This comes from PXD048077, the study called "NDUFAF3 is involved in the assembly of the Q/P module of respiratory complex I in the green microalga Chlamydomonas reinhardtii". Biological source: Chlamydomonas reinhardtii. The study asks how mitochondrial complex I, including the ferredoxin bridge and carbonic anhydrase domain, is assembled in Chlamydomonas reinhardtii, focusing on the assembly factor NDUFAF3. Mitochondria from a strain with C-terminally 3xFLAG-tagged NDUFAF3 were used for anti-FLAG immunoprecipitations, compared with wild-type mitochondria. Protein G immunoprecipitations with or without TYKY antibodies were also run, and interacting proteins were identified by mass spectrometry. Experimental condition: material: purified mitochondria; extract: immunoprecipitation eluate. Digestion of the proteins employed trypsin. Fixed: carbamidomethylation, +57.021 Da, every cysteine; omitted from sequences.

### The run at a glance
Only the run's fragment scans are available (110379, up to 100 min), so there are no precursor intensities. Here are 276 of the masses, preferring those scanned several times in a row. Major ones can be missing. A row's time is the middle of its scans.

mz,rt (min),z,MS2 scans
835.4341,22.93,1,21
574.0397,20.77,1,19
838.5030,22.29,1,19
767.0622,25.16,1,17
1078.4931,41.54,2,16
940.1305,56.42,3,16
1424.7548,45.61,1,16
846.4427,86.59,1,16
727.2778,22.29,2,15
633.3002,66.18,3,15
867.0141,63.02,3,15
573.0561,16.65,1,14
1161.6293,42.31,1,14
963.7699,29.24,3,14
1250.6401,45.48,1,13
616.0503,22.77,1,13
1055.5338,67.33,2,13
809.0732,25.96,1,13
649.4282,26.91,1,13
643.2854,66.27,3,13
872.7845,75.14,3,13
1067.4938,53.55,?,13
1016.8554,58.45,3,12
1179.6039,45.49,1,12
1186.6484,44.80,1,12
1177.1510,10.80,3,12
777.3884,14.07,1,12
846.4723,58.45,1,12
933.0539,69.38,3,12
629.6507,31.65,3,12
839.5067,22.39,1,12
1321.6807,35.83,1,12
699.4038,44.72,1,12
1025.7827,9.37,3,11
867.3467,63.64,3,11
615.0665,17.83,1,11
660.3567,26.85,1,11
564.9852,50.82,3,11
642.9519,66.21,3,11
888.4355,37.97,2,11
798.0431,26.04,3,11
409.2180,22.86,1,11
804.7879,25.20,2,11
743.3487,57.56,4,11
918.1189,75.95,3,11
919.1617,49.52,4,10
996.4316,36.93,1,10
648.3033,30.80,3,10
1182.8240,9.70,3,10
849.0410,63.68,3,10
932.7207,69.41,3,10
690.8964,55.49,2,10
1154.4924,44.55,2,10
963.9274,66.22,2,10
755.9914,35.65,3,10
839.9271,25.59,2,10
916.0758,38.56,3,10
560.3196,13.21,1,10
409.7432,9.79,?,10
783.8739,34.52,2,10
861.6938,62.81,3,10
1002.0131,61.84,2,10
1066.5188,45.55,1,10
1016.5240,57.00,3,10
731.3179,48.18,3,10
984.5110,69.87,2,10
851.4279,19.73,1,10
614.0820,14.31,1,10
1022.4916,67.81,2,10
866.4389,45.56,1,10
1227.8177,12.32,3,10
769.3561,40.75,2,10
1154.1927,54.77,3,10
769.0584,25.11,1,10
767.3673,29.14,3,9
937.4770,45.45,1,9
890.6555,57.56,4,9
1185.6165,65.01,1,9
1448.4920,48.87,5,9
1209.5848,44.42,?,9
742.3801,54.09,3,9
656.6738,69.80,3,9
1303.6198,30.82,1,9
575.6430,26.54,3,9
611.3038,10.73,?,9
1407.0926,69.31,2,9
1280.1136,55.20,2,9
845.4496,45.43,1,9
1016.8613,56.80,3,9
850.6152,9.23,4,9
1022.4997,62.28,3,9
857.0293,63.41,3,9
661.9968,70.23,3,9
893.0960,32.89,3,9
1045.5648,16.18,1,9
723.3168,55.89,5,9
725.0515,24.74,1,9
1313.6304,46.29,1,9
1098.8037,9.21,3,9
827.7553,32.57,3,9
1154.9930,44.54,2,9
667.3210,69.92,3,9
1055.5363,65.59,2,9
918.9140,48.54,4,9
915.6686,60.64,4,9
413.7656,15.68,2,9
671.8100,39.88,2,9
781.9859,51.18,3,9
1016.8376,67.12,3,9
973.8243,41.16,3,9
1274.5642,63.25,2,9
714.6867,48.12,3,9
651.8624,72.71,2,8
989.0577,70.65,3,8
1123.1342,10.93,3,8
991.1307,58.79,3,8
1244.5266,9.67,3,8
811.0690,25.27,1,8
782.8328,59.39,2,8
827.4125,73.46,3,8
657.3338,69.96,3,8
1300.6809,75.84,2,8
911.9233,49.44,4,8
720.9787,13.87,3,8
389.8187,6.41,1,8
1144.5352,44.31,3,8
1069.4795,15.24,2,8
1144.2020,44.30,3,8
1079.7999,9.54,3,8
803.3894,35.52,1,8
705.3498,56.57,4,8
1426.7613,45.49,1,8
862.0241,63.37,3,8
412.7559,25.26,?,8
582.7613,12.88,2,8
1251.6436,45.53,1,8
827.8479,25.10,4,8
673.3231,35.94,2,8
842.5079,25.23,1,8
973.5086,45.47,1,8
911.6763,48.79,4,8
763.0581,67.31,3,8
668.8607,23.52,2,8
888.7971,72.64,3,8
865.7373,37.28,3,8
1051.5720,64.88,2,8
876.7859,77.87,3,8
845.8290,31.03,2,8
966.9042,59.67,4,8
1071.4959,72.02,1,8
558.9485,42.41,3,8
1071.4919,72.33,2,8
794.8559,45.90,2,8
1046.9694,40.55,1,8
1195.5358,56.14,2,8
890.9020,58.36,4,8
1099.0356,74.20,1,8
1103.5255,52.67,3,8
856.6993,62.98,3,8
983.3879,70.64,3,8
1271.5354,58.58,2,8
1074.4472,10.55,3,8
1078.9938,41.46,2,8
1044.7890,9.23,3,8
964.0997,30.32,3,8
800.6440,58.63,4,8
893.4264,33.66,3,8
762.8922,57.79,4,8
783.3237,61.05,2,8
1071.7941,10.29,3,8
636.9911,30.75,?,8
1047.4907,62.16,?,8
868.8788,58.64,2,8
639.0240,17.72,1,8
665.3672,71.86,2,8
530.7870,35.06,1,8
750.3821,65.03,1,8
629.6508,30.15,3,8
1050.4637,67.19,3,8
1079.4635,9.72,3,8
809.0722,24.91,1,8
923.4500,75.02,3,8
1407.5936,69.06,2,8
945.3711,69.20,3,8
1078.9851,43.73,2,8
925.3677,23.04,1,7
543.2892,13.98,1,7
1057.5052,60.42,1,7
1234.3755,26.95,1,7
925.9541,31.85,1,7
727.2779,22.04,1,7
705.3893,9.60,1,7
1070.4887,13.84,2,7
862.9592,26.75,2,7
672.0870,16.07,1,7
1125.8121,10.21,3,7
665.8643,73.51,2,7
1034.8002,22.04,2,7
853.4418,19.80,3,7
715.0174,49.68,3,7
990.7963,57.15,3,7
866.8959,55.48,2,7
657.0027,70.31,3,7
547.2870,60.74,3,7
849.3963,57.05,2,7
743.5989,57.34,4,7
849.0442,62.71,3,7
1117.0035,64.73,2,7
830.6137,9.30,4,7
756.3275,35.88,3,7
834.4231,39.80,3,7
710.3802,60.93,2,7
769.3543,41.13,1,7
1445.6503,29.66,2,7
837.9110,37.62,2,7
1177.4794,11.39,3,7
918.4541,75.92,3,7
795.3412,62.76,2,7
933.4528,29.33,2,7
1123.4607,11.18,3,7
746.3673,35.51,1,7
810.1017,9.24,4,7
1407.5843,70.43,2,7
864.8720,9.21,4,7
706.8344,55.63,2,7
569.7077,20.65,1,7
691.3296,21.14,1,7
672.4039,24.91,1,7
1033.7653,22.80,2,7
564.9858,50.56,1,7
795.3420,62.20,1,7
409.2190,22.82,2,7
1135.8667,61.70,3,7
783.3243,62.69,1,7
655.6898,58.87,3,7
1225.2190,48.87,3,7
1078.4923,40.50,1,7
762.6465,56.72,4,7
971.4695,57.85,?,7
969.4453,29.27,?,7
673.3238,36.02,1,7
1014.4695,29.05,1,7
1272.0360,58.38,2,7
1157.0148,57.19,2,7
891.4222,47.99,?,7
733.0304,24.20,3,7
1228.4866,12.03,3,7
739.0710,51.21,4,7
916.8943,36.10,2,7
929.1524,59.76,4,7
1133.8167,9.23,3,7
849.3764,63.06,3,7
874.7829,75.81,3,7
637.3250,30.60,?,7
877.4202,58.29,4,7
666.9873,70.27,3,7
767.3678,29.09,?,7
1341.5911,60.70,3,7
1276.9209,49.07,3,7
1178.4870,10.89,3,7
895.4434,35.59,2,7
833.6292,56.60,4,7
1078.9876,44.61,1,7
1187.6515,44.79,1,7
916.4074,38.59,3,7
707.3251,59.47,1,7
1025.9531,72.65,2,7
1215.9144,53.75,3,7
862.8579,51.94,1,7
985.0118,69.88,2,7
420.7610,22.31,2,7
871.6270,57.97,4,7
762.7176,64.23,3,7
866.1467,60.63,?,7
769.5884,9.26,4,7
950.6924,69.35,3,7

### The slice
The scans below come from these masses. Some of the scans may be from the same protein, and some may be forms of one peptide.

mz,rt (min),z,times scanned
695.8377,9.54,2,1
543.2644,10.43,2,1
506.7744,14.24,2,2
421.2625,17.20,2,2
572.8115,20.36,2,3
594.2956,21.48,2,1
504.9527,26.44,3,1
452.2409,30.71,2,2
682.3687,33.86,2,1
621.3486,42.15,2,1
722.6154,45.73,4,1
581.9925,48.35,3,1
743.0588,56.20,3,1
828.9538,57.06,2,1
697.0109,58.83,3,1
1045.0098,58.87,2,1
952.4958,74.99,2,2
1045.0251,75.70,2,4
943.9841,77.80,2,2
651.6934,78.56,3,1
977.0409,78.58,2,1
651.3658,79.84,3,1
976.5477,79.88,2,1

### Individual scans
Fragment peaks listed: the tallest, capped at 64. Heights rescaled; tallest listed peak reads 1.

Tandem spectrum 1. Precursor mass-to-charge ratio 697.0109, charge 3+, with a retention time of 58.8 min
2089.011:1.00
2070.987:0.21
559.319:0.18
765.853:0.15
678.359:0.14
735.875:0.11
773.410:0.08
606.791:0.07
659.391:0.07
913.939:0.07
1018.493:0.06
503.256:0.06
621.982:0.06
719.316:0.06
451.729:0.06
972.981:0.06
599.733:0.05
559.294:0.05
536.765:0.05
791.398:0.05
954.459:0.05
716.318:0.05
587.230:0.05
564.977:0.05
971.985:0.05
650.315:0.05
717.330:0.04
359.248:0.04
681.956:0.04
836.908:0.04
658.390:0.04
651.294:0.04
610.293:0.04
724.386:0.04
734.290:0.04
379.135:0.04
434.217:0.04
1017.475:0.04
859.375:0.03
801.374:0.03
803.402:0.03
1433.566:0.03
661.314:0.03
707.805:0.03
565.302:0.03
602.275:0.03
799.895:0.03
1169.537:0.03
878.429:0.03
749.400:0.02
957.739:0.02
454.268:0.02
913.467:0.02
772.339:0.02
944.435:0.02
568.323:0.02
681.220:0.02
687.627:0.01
Putative IDs:
1. FDDLQDPLKDEDVAEALR | very high
Source protein: Cytochrome b-c1 complex subunit 7 (CHLRE_06g262700v5, A8HX89)
Fragment matches: {"451.729": "y8++", "454.268": "internal DPLK", "536.765": "b9++", "559.319": "y5", "658.390": "y6", "678.359": "y12++", "707.805": "b12-NH3++", "716.318": "b12++", "734.290": "b6", "735.875": "y13++", "765.853": "b13++", "773.410": "y7", "791.398": "y14-NH3++", "799.895": "y14++", "801.374": "b14++", "944.435": "b8", "1017.475": "y9", "1169.537": "b10-H2O", "2089.011": "p"}

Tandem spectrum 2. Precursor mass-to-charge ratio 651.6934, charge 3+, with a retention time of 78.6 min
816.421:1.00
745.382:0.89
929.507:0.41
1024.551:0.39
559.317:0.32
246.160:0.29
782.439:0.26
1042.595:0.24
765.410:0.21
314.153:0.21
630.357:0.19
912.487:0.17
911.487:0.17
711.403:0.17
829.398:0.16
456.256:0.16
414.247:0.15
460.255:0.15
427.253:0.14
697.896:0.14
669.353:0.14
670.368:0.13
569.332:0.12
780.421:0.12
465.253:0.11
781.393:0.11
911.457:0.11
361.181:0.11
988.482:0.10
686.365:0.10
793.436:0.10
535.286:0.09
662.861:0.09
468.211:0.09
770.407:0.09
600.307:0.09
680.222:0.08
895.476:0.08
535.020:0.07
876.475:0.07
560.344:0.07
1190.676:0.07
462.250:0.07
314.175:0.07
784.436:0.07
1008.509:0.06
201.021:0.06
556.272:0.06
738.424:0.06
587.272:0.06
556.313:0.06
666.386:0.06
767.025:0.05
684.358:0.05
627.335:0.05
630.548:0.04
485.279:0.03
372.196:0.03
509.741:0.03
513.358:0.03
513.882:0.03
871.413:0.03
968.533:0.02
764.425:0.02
Putative IDs:
1. LNQLEALEILADAVVN[Deamidated]AR | very high
Source protein: Uncharacterized protein (CHLRE_12g509750v5, A8IKI9)
Fragment matches: {"246.160": "y2", "361.181": "y3", "427.253": "internal LEAL", "456.256": "y9-H2O++", "460.255": "y4", "465.253": "y9++", "559.317": "y5", "630.357": "y6", "669.353": "b6", "745.382": "y7", "764.425": "b7-H2O", "765.410": "b7-NH3", "782.439": "b7", "816.421": "y8", "911.487": "b8", "912.487": "y9-NH3", "929.507": "y9", "1024.551": "b9", "1042.595": "y10", "1190.676": "b11-H2O"}

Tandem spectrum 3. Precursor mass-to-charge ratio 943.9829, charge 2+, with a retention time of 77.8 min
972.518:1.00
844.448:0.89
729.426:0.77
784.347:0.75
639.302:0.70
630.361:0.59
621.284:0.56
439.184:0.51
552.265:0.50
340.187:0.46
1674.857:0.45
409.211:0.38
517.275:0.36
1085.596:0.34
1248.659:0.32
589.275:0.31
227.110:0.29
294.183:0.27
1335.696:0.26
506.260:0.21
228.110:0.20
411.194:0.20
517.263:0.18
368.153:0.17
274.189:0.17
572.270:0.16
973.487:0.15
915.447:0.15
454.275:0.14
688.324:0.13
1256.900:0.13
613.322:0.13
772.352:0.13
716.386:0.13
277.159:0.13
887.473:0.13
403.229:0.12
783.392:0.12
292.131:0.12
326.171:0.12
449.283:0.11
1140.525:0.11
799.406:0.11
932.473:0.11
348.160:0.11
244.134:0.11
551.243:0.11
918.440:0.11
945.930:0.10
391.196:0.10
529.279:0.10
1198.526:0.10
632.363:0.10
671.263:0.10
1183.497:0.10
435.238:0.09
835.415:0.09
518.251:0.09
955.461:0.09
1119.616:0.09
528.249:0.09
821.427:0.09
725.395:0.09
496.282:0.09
Putative IDs:
1. [Gln->pyro-Glu]-QTPELSYLQDVLNEVR | very high
Source protein: Cytochrome b-c1 complex subunit 7 (CHLRE_06g262700v5, A8HX89)
Fragment matches: {"274.189": "y2", "292.131": "b3-H2O", "340.187": "internal PEL", "403.229": "y3", "439.184": "b4", "517.275": "y4", "552.265": "b5", "613.322": "y5-NH3", "621.284": "b6-H2O", "630.361": "y5", "639.302": "b6", "716.386": "y12-NH3++", "729.426": "y6", "784.347": "b7-H2O", "844.448": "y7", "915.447": "b8", "972.518": "y8", "1085.596": "y9", "1140.525": "b10-H2O", "1248.659": "y10", "1335.696": "y11", "1674.857": "y14"}

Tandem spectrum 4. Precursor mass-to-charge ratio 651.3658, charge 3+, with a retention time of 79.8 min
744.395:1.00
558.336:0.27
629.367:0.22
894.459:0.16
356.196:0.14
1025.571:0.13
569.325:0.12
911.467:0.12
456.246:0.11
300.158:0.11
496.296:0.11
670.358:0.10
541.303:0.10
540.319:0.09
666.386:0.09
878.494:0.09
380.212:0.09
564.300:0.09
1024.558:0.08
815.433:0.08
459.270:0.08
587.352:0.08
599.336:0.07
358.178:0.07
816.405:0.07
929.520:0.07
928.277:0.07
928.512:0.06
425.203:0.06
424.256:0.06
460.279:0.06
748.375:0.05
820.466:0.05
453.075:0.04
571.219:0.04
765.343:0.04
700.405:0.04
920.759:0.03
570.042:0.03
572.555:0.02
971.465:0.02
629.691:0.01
Compared with scan 2, this peptide measures about 0.98 Da lighter. Recurring here: that scan's b8 and b9. Moved by the same mass: scan 2's y4 to 459.270, y5 to 558.336, y6 to 629.367, y7 to 744.395, y8 to 815.433.
Putative IDs:
1. LNQLEALEILADAVVNAR | high
Source protein: Uncharacterized protein (CHLRE_12g509750v5, A8IKI9)
Fragment matches: {"356.196": "b3", "456.246": "y9-NH3++", "459.270": "y4", "541.303": "y5-NH3", "558.336": "y5", "629.367": "y6", "744.395": "y7", "815.433": "y8", "894.459": "b8-NH3", "911.467": "b8", "928.512": "y9", "929.520": "y9 isotope", "1024.558": "b9"}

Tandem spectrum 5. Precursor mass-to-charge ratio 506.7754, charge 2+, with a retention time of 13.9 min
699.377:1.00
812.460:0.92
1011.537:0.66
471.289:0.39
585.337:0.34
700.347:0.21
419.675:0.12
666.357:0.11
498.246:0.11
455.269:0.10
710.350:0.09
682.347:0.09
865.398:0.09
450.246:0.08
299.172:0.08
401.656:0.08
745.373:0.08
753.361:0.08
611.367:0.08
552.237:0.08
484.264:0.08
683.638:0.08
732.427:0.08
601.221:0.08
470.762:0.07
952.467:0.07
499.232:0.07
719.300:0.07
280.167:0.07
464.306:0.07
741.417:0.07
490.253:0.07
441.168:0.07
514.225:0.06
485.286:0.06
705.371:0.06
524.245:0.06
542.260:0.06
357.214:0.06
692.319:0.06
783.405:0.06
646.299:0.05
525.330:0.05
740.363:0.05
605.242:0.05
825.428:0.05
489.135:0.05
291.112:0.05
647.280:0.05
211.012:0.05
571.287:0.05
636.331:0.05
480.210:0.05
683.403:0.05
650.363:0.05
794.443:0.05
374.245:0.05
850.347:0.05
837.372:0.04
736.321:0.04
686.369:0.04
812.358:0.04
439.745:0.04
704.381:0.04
Putative IDs:
1. AELNNPNIK | very high
Source protein: sulfate adenylyltransferase (CHLRE_02g107450v5, A8I3V3)
Fragment matches: {"357.214": "y3-NH3", "374.245": "y3", "471.289": "y4", "524.245": "b5-H2O", "542.260": "b5", "585.337": "y5", "682.347": "y6-NH3", "699.377": "y6", "736.321": "b7-NH3", "753.361": "b7", "812.460": "y7"}

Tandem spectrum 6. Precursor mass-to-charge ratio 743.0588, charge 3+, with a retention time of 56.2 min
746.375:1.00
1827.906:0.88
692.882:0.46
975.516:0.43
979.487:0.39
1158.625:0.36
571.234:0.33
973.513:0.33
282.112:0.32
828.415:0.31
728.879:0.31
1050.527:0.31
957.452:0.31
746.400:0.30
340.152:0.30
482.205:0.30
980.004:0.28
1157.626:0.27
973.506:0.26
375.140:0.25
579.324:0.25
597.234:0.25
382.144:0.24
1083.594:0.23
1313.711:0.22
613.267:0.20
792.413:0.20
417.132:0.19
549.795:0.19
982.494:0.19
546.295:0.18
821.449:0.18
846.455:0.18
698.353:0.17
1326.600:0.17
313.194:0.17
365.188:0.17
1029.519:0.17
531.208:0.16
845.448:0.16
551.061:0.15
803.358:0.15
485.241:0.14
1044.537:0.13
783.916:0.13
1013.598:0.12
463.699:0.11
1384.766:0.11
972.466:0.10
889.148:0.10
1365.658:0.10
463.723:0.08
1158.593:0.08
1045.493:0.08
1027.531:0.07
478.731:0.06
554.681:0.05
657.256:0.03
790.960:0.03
Putative IDs:
1. IGVMGGEQAAGVLAQVEADKQR | high
Source protein: methylcrotonoyl-CoA carboxylase (CHLRE_03g181200v5, A0A2K3DXT5)
Fragment matches: {"546.295": "y4", "579.324": "y10++", "692.882": "y13++", "746.375": "y6", "783.916": "y15-NH3++", "792.413": "y15++", "828.415": "y7-NH3", "845.448": "y7", "973.506": "y8", "979.487": "y19++", "1027.531": "y9-NH3", "1044.537": "y9", "1157.626": "y10", "1158.625": "y10 isotope", "1313.711": "y12", "1365.658": "b15-NH3", "1384.766": "y13"}

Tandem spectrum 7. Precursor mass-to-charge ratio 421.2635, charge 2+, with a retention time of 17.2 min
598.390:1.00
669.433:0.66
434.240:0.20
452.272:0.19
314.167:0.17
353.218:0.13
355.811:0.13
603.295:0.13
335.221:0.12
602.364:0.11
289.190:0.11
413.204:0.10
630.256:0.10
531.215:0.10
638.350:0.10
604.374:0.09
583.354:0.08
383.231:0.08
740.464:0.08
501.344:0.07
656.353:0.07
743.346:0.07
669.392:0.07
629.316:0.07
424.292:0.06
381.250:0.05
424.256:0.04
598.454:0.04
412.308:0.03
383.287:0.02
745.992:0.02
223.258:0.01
Putative IDs:
1. TAAPVLAAK | very high
Source protein: Uncharacterized protein (CHLRE_12g509750v5, A8IKI9)
Fragment matches: {"289.190": "y3", "335.221": "y7++", "381.250": "internal APVL", "501.344": "y5", "598.390": "y6", "669.433": "y7", "740.464": "y8"}

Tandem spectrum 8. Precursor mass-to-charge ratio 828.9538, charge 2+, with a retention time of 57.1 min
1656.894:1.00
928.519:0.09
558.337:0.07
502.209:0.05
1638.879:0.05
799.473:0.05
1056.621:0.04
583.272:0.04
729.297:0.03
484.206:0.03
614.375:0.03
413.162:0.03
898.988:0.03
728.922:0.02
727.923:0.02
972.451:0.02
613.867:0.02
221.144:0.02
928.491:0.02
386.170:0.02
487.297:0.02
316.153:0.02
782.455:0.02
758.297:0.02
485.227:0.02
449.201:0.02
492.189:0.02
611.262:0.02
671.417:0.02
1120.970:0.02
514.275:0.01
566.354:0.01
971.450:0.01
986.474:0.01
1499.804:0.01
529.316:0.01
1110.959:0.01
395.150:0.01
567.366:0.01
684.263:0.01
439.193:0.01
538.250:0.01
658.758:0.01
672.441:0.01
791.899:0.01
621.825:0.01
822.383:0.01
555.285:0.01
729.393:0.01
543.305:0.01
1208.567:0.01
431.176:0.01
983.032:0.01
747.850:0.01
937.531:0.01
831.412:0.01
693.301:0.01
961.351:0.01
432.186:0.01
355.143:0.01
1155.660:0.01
Putative IDs:
1. DSLDAVKEQLAAQLR | very high
Source protein: Uncharacterized protein (CHLRE_12g509750v5, A8IKI9)
Fragment matches: {"316.153": "b3", "413.162": "b4-H2O", "431.176": "b4", "484.206": "b5-H2O", "485.227": "b9-NH3++", "487.297": "y4", "502.209": "b5", "558.337": "y5", "583.272": "b6-H2O", "613.867": "y11++", "671.417": "y6", "727.923": "y13++", "782.455": "y7-NH3", "799.473": "y7", "928.519": "y8", "986.474": "b9", "1056.621": "y9", "1656.894": "p"}

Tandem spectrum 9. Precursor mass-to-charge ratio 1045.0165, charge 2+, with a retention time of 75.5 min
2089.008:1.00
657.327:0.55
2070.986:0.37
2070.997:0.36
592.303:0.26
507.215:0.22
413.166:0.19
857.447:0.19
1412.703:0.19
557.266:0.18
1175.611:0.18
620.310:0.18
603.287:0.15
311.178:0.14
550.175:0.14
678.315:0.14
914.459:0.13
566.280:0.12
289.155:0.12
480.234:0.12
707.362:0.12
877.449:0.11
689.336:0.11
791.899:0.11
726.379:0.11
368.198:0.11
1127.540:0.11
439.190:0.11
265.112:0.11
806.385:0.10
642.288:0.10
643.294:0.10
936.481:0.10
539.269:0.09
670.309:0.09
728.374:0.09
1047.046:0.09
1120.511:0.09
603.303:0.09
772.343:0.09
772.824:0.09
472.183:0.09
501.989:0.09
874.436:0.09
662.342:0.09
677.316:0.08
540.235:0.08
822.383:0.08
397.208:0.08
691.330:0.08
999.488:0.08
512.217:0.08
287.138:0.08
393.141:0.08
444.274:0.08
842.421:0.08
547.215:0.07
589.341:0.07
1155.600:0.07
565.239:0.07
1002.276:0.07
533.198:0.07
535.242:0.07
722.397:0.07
Putative IDs:
1. YGGQTLGPEELSSIFTDFK | high
Source protein: EF-hand domain-containing protein (CHLRE_01g034550v5, A0A2K3E6Z0)
Fragment matches: {"397.208": "internal LGPE", "413.166": "internal GPEE", "507.215": "b5", "603.287": "b6-NH3", "620.310": "b6", "643.294": "internal PEELSS", "657.327": "y5", "677.316": "b7", "791.899": "y14++", "842.421": "y15++", "857.447": "y7", "1127.540": "b11-H2O", "1412.703": "y12", "2089.008": "p"}

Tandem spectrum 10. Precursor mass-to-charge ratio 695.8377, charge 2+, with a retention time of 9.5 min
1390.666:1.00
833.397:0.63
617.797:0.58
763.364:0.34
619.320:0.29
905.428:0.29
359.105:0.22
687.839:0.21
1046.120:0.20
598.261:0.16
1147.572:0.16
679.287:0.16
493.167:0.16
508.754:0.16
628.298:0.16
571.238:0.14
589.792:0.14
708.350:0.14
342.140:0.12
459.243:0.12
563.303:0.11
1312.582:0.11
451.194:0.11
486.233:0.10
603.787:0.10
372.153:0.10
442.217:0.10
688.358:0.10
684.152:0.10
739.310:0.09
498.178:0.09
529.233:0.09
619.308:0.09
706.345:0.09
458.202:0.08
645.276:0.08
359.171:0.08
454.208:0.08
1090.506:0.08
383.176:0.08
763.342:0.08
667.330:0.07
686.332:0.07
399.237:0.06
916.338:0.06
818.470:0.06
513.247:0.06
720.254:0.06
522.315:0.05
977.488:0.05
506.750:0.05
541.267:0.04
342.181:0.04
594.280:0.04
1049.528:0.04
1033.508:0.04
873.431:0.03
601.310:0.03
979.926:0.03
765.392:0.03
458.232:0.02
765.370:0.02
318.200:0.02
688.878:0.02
Putative IDs:
1. GVGSGGAAAGSGASSAAR | high
Source protein: Uncharacterized protein (CHLRE_03g148150v5, A0A2K3DVI1)
Fragment matches: {"486.233": "b7", "601.310": "y7-H2O", "617.797": "y16++", "619.320": "y7", "628.298": "b9", "667.330": "y17++", "706.345": "y8", "763.364": "y9", "905.428": "y11", "1033.508": "y13", "1090.506": "y14", "1390.666": "p"}

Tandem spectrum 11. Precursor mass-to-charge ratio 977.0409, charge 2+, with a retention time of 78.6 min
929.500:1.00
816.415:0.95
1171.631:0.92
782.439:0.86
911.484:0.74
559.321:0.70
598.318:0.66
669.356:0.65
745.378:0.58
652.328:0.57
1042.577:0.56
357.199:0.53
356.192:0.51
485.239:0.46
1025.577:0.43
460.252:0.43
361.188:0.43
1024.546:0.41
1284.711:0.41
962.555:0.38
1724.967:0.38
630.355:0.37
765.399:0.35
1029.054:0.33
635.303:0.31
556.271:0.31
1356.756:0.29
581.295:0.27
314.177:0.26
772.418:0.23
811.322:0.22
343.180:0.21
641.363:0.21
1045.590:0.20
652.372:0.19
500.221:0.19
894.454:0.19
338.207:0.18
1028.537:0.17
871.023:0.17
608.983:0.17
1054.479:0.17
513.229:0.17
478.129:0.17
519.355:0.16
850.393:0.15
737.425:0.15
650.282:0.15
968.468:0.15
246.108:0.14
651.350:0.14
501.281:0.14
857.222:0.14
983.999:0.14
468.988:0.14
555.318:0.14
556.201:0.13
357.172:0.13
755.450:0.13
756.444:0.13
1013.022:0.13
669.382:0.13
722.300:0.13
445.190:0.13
The same neutral mass as scan 2, in a different charge state and at about the same time. Shared peaks include that scan's y3, y4, y5, y6, y7, y8, y9 and y10.
Putative IDs:
1. LNQLEALEILADAVVN[Deamidated]AR | moderate
Source protein: Uncharacterized protein (CHLRE_12g509750v5, A8IKI9), if the peptide is right
Fragment matches: {"356.192": "b3", "361.188": "y3", "460.252": "y4", "559.321": "y5", "581.295": "b5-NH3", "598.318": "b5", "630.355": "y6", "641.363": "a6", "651.350": "b6-H2O", "652.328": "b6-NH3", "669.356": "b6", "669.382": "y13-H2O++", "745.378": "y7", "765.399": "b7-NH3", "782.439": "b7", "816.415": "y8", "894.454": "b8-NH3", "911.484": "b8", "929.500": "y9", "1025.577": "y10-NH3", "1042.577": "y10", "1171.631": "y11", "1284.711": "y12"}

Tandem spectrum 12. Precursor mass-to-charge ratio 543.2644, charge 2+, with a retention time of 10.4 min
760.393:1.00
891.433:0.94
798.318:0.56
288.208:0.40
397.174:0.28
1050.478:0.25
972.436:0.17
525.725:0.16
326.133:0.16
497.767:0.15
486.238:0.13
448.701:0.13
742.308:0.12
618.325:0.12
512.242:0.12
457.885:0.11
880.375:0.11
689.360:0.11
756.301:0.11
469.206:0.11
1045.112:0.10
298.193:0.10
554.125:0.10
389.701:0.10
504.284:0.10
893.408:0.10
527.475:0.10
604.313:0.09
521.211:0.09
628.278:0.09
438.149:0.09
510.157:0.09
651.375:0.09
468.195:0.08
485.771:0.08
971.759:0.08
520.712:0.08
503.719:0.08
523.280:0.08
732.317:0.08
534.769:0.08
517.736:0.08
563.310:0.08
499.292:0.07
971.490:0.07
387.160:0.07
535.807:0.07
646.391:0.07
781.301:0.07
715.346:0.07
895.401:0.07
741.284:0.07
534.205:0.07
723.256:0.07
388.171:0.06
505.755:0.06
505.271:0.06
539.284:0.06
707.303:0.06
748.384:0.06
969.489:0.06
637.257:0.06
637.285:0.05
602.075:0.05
Putative IDs:
1. GHMAANTDIR | very high
Source protein: Acetyl-coenzyme A synthetase (CHLRE_07g353450v5, A8JFR9)
Fragment matches: {"288.208": "y2", "326.133": "b3", "468.195": "b5", "504.284": "y4", "505.755": "y9-H2O++", "618.325": "y5", "689.360": "y6", "760.393": "y7", "781.301": "b8-NH3", "798.318": "b8", "891.433": "y8", "893.408": "b9-H2O"}

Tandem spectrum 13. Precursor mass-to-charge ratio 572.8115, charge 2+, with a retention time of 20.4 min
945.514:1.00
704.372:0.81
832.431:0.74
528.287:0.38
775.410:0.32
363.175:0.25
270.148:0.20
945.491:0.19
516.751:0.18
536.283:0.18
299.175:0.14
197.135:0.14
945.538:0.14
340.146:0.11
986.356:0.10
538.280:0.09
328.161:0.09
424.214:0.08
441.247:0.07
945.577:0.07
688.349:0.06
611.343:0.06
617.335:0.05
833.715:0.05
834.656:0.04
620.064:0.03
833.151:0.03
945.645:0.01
Putative IDs:
1. AQLGAPAPYTR | very high
Source protein: Cytochrome b-c1 complex subunit 7 (CHLRE_06g262700v5, A8HX89)
Fragment matches: {"441.247": "b5", "528.287": "y10-H2O++", "536.283": "y4", "704.372": "y6", "775.410": "y7", "832.431": "y8", "945.514": "y9"}

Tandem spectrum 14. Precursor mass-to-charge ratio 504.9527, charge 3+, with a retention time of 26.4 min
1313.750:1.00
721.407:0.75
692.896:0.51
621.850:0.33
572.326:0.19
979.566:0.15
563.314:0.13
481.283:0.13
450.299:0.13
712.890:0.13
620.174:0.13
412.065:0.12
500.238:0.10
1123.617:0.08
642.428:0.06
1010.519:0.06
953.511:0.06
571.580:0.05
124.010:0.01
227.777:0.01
Putative IDs:
1. AGAAVEDRTPLLATK | high
Source protein: Acetyl-coenzyme A synthetase (CHLRE_07g353450v5, A8JFR9)
Fragment matches: {"563.314": "y10-H2O++", "572.326": "y10++", "642.428": "y6", "692.896": "y13++", "712.890": "y14-NH3++", "721.407": "y14++", "1313.750": "y12"}

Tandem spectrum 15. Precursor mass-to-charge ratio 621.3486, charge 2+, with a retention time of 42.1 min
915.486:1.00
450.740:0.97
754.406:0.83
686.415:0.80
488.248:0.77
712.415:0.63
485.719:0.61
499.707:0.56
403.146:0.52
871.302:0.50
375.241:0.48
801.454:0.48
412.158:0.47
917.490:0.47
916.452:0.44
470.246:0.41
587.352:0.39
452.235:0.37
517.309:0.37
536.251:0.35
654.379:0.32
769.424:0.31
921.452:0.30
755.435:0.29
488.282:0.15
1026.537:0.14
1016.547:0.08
Putative IDs:
1. GVAVNDVVALER | high
Source protein: Large ribosomal subunit protein bL21m (CHLRE_09g388550v5, A0A2K3DDN8)
Fragment matches: {"488.282": "y4", "587.352": "y5", "686.415": "y6", "754.406": "b8", "801.454": "y7", "915.486": "y8"}

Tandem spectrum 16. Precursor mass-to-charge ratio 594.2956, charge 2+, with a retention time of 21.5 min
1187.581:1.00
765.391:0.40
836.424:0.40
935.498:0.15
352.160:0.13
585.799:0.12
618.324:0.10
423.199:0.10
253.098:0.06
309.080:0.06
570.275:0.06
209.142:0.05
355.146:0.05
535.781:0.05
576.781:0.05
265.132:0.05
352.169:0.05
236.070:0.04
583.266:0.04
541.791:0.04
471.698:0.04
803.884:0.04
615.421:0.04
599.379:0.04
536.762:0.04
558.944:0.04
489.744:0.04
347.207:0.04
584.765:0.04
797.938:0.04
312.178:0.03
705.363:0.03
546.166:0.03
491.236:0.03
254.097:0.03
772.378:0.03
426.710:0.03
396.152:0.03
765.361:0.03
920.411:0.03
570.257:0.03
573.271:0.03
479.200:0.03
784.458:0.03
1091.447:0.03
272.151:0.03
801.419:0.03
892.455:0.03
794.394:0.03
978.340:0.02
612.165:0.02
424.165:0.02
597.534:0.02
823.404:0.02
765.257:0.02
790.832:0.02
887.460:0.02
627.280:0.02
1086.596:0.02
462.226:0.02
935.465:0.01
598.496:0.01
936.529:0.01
Putative IDs:
1. DHVAFGVDATR | very high
Source protein: Uncharacterized protein (CHLRE_12g509750v5, A8IKI9)
Fragment matches: {"253.098": "b2", "272.151": "y5-H2O++", "347.207": "y3", "352.160": "b3", "423.199": "b4", "462.226": "y4", "570.275": "b5", "618.324": "y6", "627.280": "b6", "765.391": "y7", "836.424": "y8", "935.498": "y9", "1187.581": "p"}

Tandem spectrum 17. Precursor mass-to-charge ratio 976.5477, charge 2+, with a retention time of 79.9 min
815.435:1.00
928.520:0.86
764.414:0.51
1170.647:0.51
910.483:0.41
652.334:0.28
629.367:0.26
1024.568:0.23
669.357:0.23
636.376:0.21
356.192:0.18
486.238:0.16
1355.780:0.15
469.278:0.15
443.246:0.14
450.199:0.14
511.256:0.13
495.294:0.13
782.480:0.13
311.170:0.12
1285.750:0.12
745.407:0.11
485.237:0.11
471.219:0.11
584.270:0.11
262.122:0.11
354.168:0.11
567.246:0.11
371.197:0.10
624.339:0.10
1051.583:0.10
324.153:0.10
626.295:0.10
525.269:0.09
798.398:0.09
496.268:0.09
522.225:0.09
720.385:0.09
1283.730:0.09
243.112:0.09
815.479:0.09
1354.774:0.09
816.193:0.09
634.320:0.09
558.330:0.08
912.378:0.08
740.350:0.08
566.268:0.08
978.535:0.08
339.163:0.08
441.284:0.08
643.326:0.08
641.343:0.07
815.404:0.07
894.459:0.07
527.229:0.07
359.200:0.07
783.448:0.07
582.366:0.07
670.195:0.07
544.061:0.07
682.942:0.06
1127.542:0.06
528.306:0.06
Same neutral mass as scan 4, at another charge and at about the same time. The peaks in common include that scan's b3, b9, y5, y6, y8 and y9.
Putative IDs:
1. LNQLEALEILADAVVNAR | very high
Source protein: Uncharacterized protein (CHLRE_12g509750v5, A8IKI9)
Fragment matches: {"339.163": "b3-NH3", "356.192": "b3", "441.284": "a4", "469.278": "b4", "485.237": "internal NQLE", "558.330": "y5", "629.367": "y6", "652.334": "b6-NH3", "669.357": "b6", "815.435": "y8", "894.459": "b8-NH3", "928.520": "y9", "1024.568": "b9", "1170.647": "y11", "1283.730": "y12", "1354.774": "y13"}

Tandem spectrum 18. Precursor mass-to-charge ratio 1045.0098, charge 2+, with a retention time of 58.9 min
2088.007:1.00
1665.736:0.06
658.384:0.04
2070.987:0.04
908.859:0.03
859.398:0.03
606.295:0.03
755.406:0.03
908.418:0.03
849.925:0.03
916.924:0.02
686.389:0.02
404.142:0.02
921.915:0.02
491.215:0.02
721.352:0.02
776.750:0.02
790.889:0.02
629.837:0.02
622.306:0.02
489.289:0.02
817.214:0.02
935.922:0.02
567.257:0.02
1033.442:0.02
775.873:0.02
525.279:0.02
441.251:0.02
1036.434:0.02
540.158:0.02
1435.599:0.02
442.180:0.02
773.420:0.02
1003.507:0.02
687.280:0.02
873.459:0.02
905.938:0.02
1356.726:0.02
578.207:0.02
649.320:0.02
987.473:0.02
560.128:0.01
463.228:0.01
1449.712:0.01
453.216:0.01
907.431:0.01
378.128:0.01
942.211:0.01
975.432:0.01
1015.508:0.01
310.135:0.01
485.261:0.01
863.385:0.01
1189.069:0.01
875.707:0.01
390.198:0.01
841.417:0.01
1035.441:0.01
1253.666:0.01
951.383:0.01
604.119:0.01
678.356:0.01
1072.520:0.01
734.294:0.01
Same neutral mass as scan 1, at another charge and at about the same time. Recurring here: scan 1's b6, y6, y7 and y12++.
Putative IDs:
1. FDDLQDPLKDEDVAEALR | high
Source protein: Cytochrome b-c1 complex subunit 7 (CHLRE_06g262700v5, A8HX89)
Fragment matches: {"378.128": "b3", "491.215": "b4", "629.837": "y11++", "658.384": "y6", "678.356": "y12++", "734.294": "b6", "755.406": "y7-H2O", "773.420": "y7", "790.889": "y14-H2O++", "1072.520": "b9"}

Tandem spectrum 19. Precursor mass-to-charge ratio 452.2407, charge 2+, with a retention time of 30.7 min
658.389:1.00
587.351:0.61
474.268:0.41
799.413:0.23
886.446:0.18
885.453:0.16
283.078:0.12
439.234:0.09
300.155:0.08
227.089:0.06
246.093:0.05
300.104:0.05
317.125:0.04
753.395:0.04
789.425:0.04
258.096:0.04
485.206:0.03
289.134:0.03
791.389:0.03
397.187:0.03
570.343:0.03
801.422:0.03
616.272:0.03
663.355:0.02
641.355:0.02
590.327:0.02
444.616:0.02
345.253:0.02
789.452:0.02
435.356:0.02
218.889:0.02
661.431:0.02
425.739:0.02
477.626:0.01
Putative IDs:
1. NMALGELR | very high
Source protein: Uncharacterized protein (CHLRE_12g509750v5, A8IKI9)
Fragment matches: {"246.093": "b2", "289.134": "a3", "300.104": "b3-NH3", "300.155": "internal LGE", "317.125": "b3", "474.268": "y4", "587.351": "y5", "616.272": "b6", "641.355": "y6-NH3", "658.389": "y6", "789.425": "y7"}

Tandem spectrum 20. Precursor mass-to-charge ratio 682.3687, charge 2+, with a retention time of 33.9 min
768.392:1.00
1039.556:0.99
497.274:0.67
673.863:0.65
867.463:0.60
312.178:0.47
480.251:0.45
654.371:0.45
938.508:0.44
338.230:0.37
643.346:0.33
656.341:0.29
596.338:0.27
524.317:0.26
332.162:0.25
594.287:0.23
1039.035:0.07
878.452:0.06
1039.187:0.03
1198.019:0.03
Putative IDs:
1. NPLTAVN[Deamidated]EVLHR | moderate
Source protein: Uncharacterized protein (CHLRE_12g509750v5, A8IKI9), if the peptide is right
Fragment matches: {"312.178": "y2", "480.251": "b5-NH3", "497.274": "b5", "596.338": "b6", "673.863": "p-NH3++", "768.392": "y6", "867.463": "y7", "938.508": "y8", "1039.556": "y9"}

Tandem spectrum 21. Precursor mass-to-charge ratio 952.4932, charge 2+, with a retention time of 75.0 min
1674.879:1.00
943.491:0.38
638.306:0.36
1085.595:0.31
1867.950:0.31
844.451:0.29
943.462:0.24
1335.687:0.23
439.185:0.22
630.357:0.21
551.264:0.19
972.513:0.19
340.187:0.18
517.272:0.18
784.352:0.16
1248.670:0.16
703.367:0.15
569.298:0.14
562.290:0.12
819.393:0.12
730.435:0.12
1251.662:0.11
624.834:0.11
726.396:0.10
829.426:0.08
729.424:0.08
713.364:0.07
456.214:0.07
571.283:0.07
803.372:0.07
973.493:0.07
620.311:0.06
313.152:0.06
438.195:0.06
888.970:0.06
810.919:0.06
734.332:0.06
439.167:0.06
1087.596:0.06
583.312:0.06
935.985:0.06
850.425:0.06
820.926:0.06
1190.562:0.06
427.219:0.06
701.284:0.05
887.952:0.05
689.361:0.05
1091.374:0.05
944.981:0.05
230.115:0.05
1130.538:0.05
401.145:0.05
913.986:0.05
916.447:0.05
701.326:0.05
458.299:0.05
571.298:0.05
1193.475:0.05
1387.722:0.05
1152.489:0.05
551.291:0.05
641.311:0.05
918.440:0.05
Relative to scan 3, the neutral mass is about 17.02 Da heavier. Recurring here: scan 3's y5, y6, y7, y8, y9, y10, y11 and y14. Shifted by that mass: that scan's b4 to 456.214, b5 to 569.298.
Putative IDs:
1. QTPELSYLQDVLNEVR | very high
Source protein: Cytochrome b-c1 complex subunit 7 (CHLRE_06g262700v5, A8HX89)
Fragment matches: {"230.115": "b2", "340.187": "internal PEL", "427.219": "internal PELS", "438.195": "b4-H2O", "439.185": "b4-NH3", "456.214": "b4", "517.272": "y4", "551.291": "b5-H2O", "569.298": "b5", "624.834": "y10++", "630.357": "y5", "638.306": "b6-H2O", "703.367": "internal PELSYL", "729.424": "y6", "819.393": "b7", "829.426": "y14-NH3++", "844.451": "y7", "943.491": "p-H2O++", "972.513": "y8", "1085.595": "y9", "1248.670": "y10", "1335.687": "y11", "1387.722": "b12", "1674.879": "y14"}

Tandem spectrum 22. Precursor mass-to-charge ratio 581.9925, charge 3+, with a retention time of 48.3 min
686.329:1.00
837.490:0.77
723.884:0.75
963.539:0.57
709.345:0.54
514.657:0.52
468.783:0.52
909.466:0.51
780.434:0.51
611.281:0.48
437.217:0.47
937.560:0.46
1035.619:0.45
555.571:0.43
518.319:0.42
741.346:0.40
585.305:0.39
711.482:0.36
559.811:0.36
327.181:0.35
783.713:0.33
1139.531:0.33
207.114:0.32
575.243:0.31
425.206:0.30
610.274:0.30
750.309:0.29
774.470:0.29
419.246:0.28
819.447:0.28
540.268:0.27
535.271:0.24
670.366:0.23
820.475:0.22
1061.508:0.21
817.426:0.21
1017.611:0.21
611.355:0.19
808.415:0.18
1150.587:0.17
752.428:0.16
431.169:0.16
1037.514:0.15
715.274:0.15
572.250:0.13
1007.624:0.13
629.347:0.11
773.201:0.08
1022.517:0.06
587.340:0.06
Putative IDs:
1. ALLPAKQDVVVFQCR | very high
Source protein: sulfate adenylyltransferase (CHLRE_02g107450v5, A8I3V3)
Fragment matches: {"419.246": "b8++", "468.783": "b9++", "518.319": "b10++", "610.274": "y4", "709.345": "y5", "723.884": "y12++", "780.434": "y13++", "808.415": "y6", "820.475": "b8-NH3", "837.490": "b8", "1017.611": "b10-H2O", "1022.517": "y8", "1035.619": "b10", "1150.587": "y9"}

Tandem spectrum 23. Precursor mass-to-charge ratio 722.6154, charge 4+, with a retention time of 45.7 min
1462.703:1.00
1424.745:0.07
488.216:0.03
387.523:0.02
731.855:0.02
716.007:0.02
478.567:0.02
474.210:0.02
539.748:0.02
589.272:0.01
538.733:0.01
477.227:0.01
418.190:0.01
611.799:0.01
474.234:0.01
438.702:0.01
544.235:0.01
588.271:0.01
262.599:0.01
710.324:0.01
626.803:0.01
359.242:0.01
Putative IDs: no peptide assigned

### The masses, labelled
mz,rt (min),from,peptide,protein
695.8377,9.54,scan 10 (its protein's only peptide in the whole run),GVGSGGAAAGSGASSAAR,Uncharacterized protein (A0A2K3DVI1) (rests on one peptide)
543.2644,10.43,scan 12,GHMAANTDIR,Acetyl-coenzyme A synthetase (A8JFR9)
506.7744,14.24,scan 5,AELNNPNIK,sulfate adenylyltransferase (A8I3V3)
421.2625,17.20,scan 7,TAAPVLAAK,Uncharacterized protein (A8IKI9)
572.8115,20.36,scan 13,AQLGAPAPYTR,Cytochrome b-c1 complex subunit 7 (A8HX89)
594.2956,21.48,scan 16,DHVAFGVDATR,Uncharacterized protein (A8IKI9)
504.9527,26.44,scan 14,AGAAVEDRTPLLATK,Acetyl-coenzyme A synthetase (A8JFR9)
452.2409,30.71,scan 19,NMALGELR,Uncharacterized protein (A8IKI9)
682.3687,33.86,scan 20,NPLTAVN[Deamidated]EVLHR (uncertain),"Uncharacterized protein (A8IKI9), if the peptide is right"
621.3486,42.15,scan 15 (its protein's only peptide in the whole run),GVAVNDVVALER,Large ribosomal subunit protein bL21m (A0A2K3DDN8) (rests on one peptide)
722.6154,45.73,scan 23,unknown,-
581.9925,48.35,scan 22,ALLPAKQDVVVFQCR,sulfate adenylyltransferase (A8I3V3)
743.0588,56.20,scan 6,IGVMGGEQAAGVLAQVEADKQR,methylcrotonoyl-CoA carboxylase (A0A2K3DXT5)
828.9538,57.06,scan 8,DSLDAVKEQLAAQLR,Uncharacterized protein (A8IKI9)
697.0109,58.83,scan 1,FDDLQDPLKDEDVAEALR,Cytochrome b-c1 complex subunit 7 (A8HX89)
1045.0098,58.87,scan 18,FDDLQDPLKDEDVAEALR,Cytochrome b-c1 complex subunit 7 (A8HX89)
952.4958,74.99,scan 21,QTPELSYLQDVLNEVR,Cytochrome b-c1 complex subunit 7 (A8HX89)
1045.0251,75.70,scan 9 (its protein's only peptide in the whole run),YGGQTLGPEELSSIFTDFK,EF-hand domain-containing protein (A0A2K3E6Z0) (rests on one peptide)
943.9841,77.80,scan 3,[Gln->pyro-Glu]-QTPELSYLQDVLNEVR,Cytochrome b-c1 complex subunit 7 (A8HX89)
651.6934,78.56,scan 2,LNQLEALEILADAVVN[Deamidated]AR,Uncharacterized protein (A8IKI9)
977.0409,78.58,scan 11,LNQLEALEILADAVVN[Deamidated]AR (uncertain),"Uncharacterized protein (A8IKI9), if the peptide is right"
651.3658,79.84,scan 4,LNQLEALEILADAVVNAR,Uncharacterized protein (A8IKI9)
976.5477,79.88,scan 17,LNQLEALEILADAVVNAR,Uncharacterized protein (A8IKI9)

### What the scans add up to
- Scans 1, 3, 13, 18 and 21: 3 peptides of Cytochrome b-c1 complex subunit 7 (CHLRE_06g262700v5, A8HX89). These scans cover residues 35-52, 87-102 and 109-119 of its 123 residues.
- Scans 2, 4, 7, 8, 16, 17 and 19: 5 peptides of Uncharacterized protein (CHLRE_12g509750v5, A8IKI9). These scans cover residues 25-33, 154-182, 190-204 and 404-411 of its 485 residues. Scans 11 and 20 may belong here too.
- Scans 5 and 22: 2 peptides of sulfate adenylyltransferase (CHLRE_02g107450v5, A8I3V3). These scans cover residues 217-231 and 285-293 of its 429 residues.
- Scans 12 and 14: 2 peptides of Acetyl-coenzyme A synthetase (CHLRE_07g353450v5, A8JFR9). These scans cover residues 13-27 and 62-71 of its 667 residues.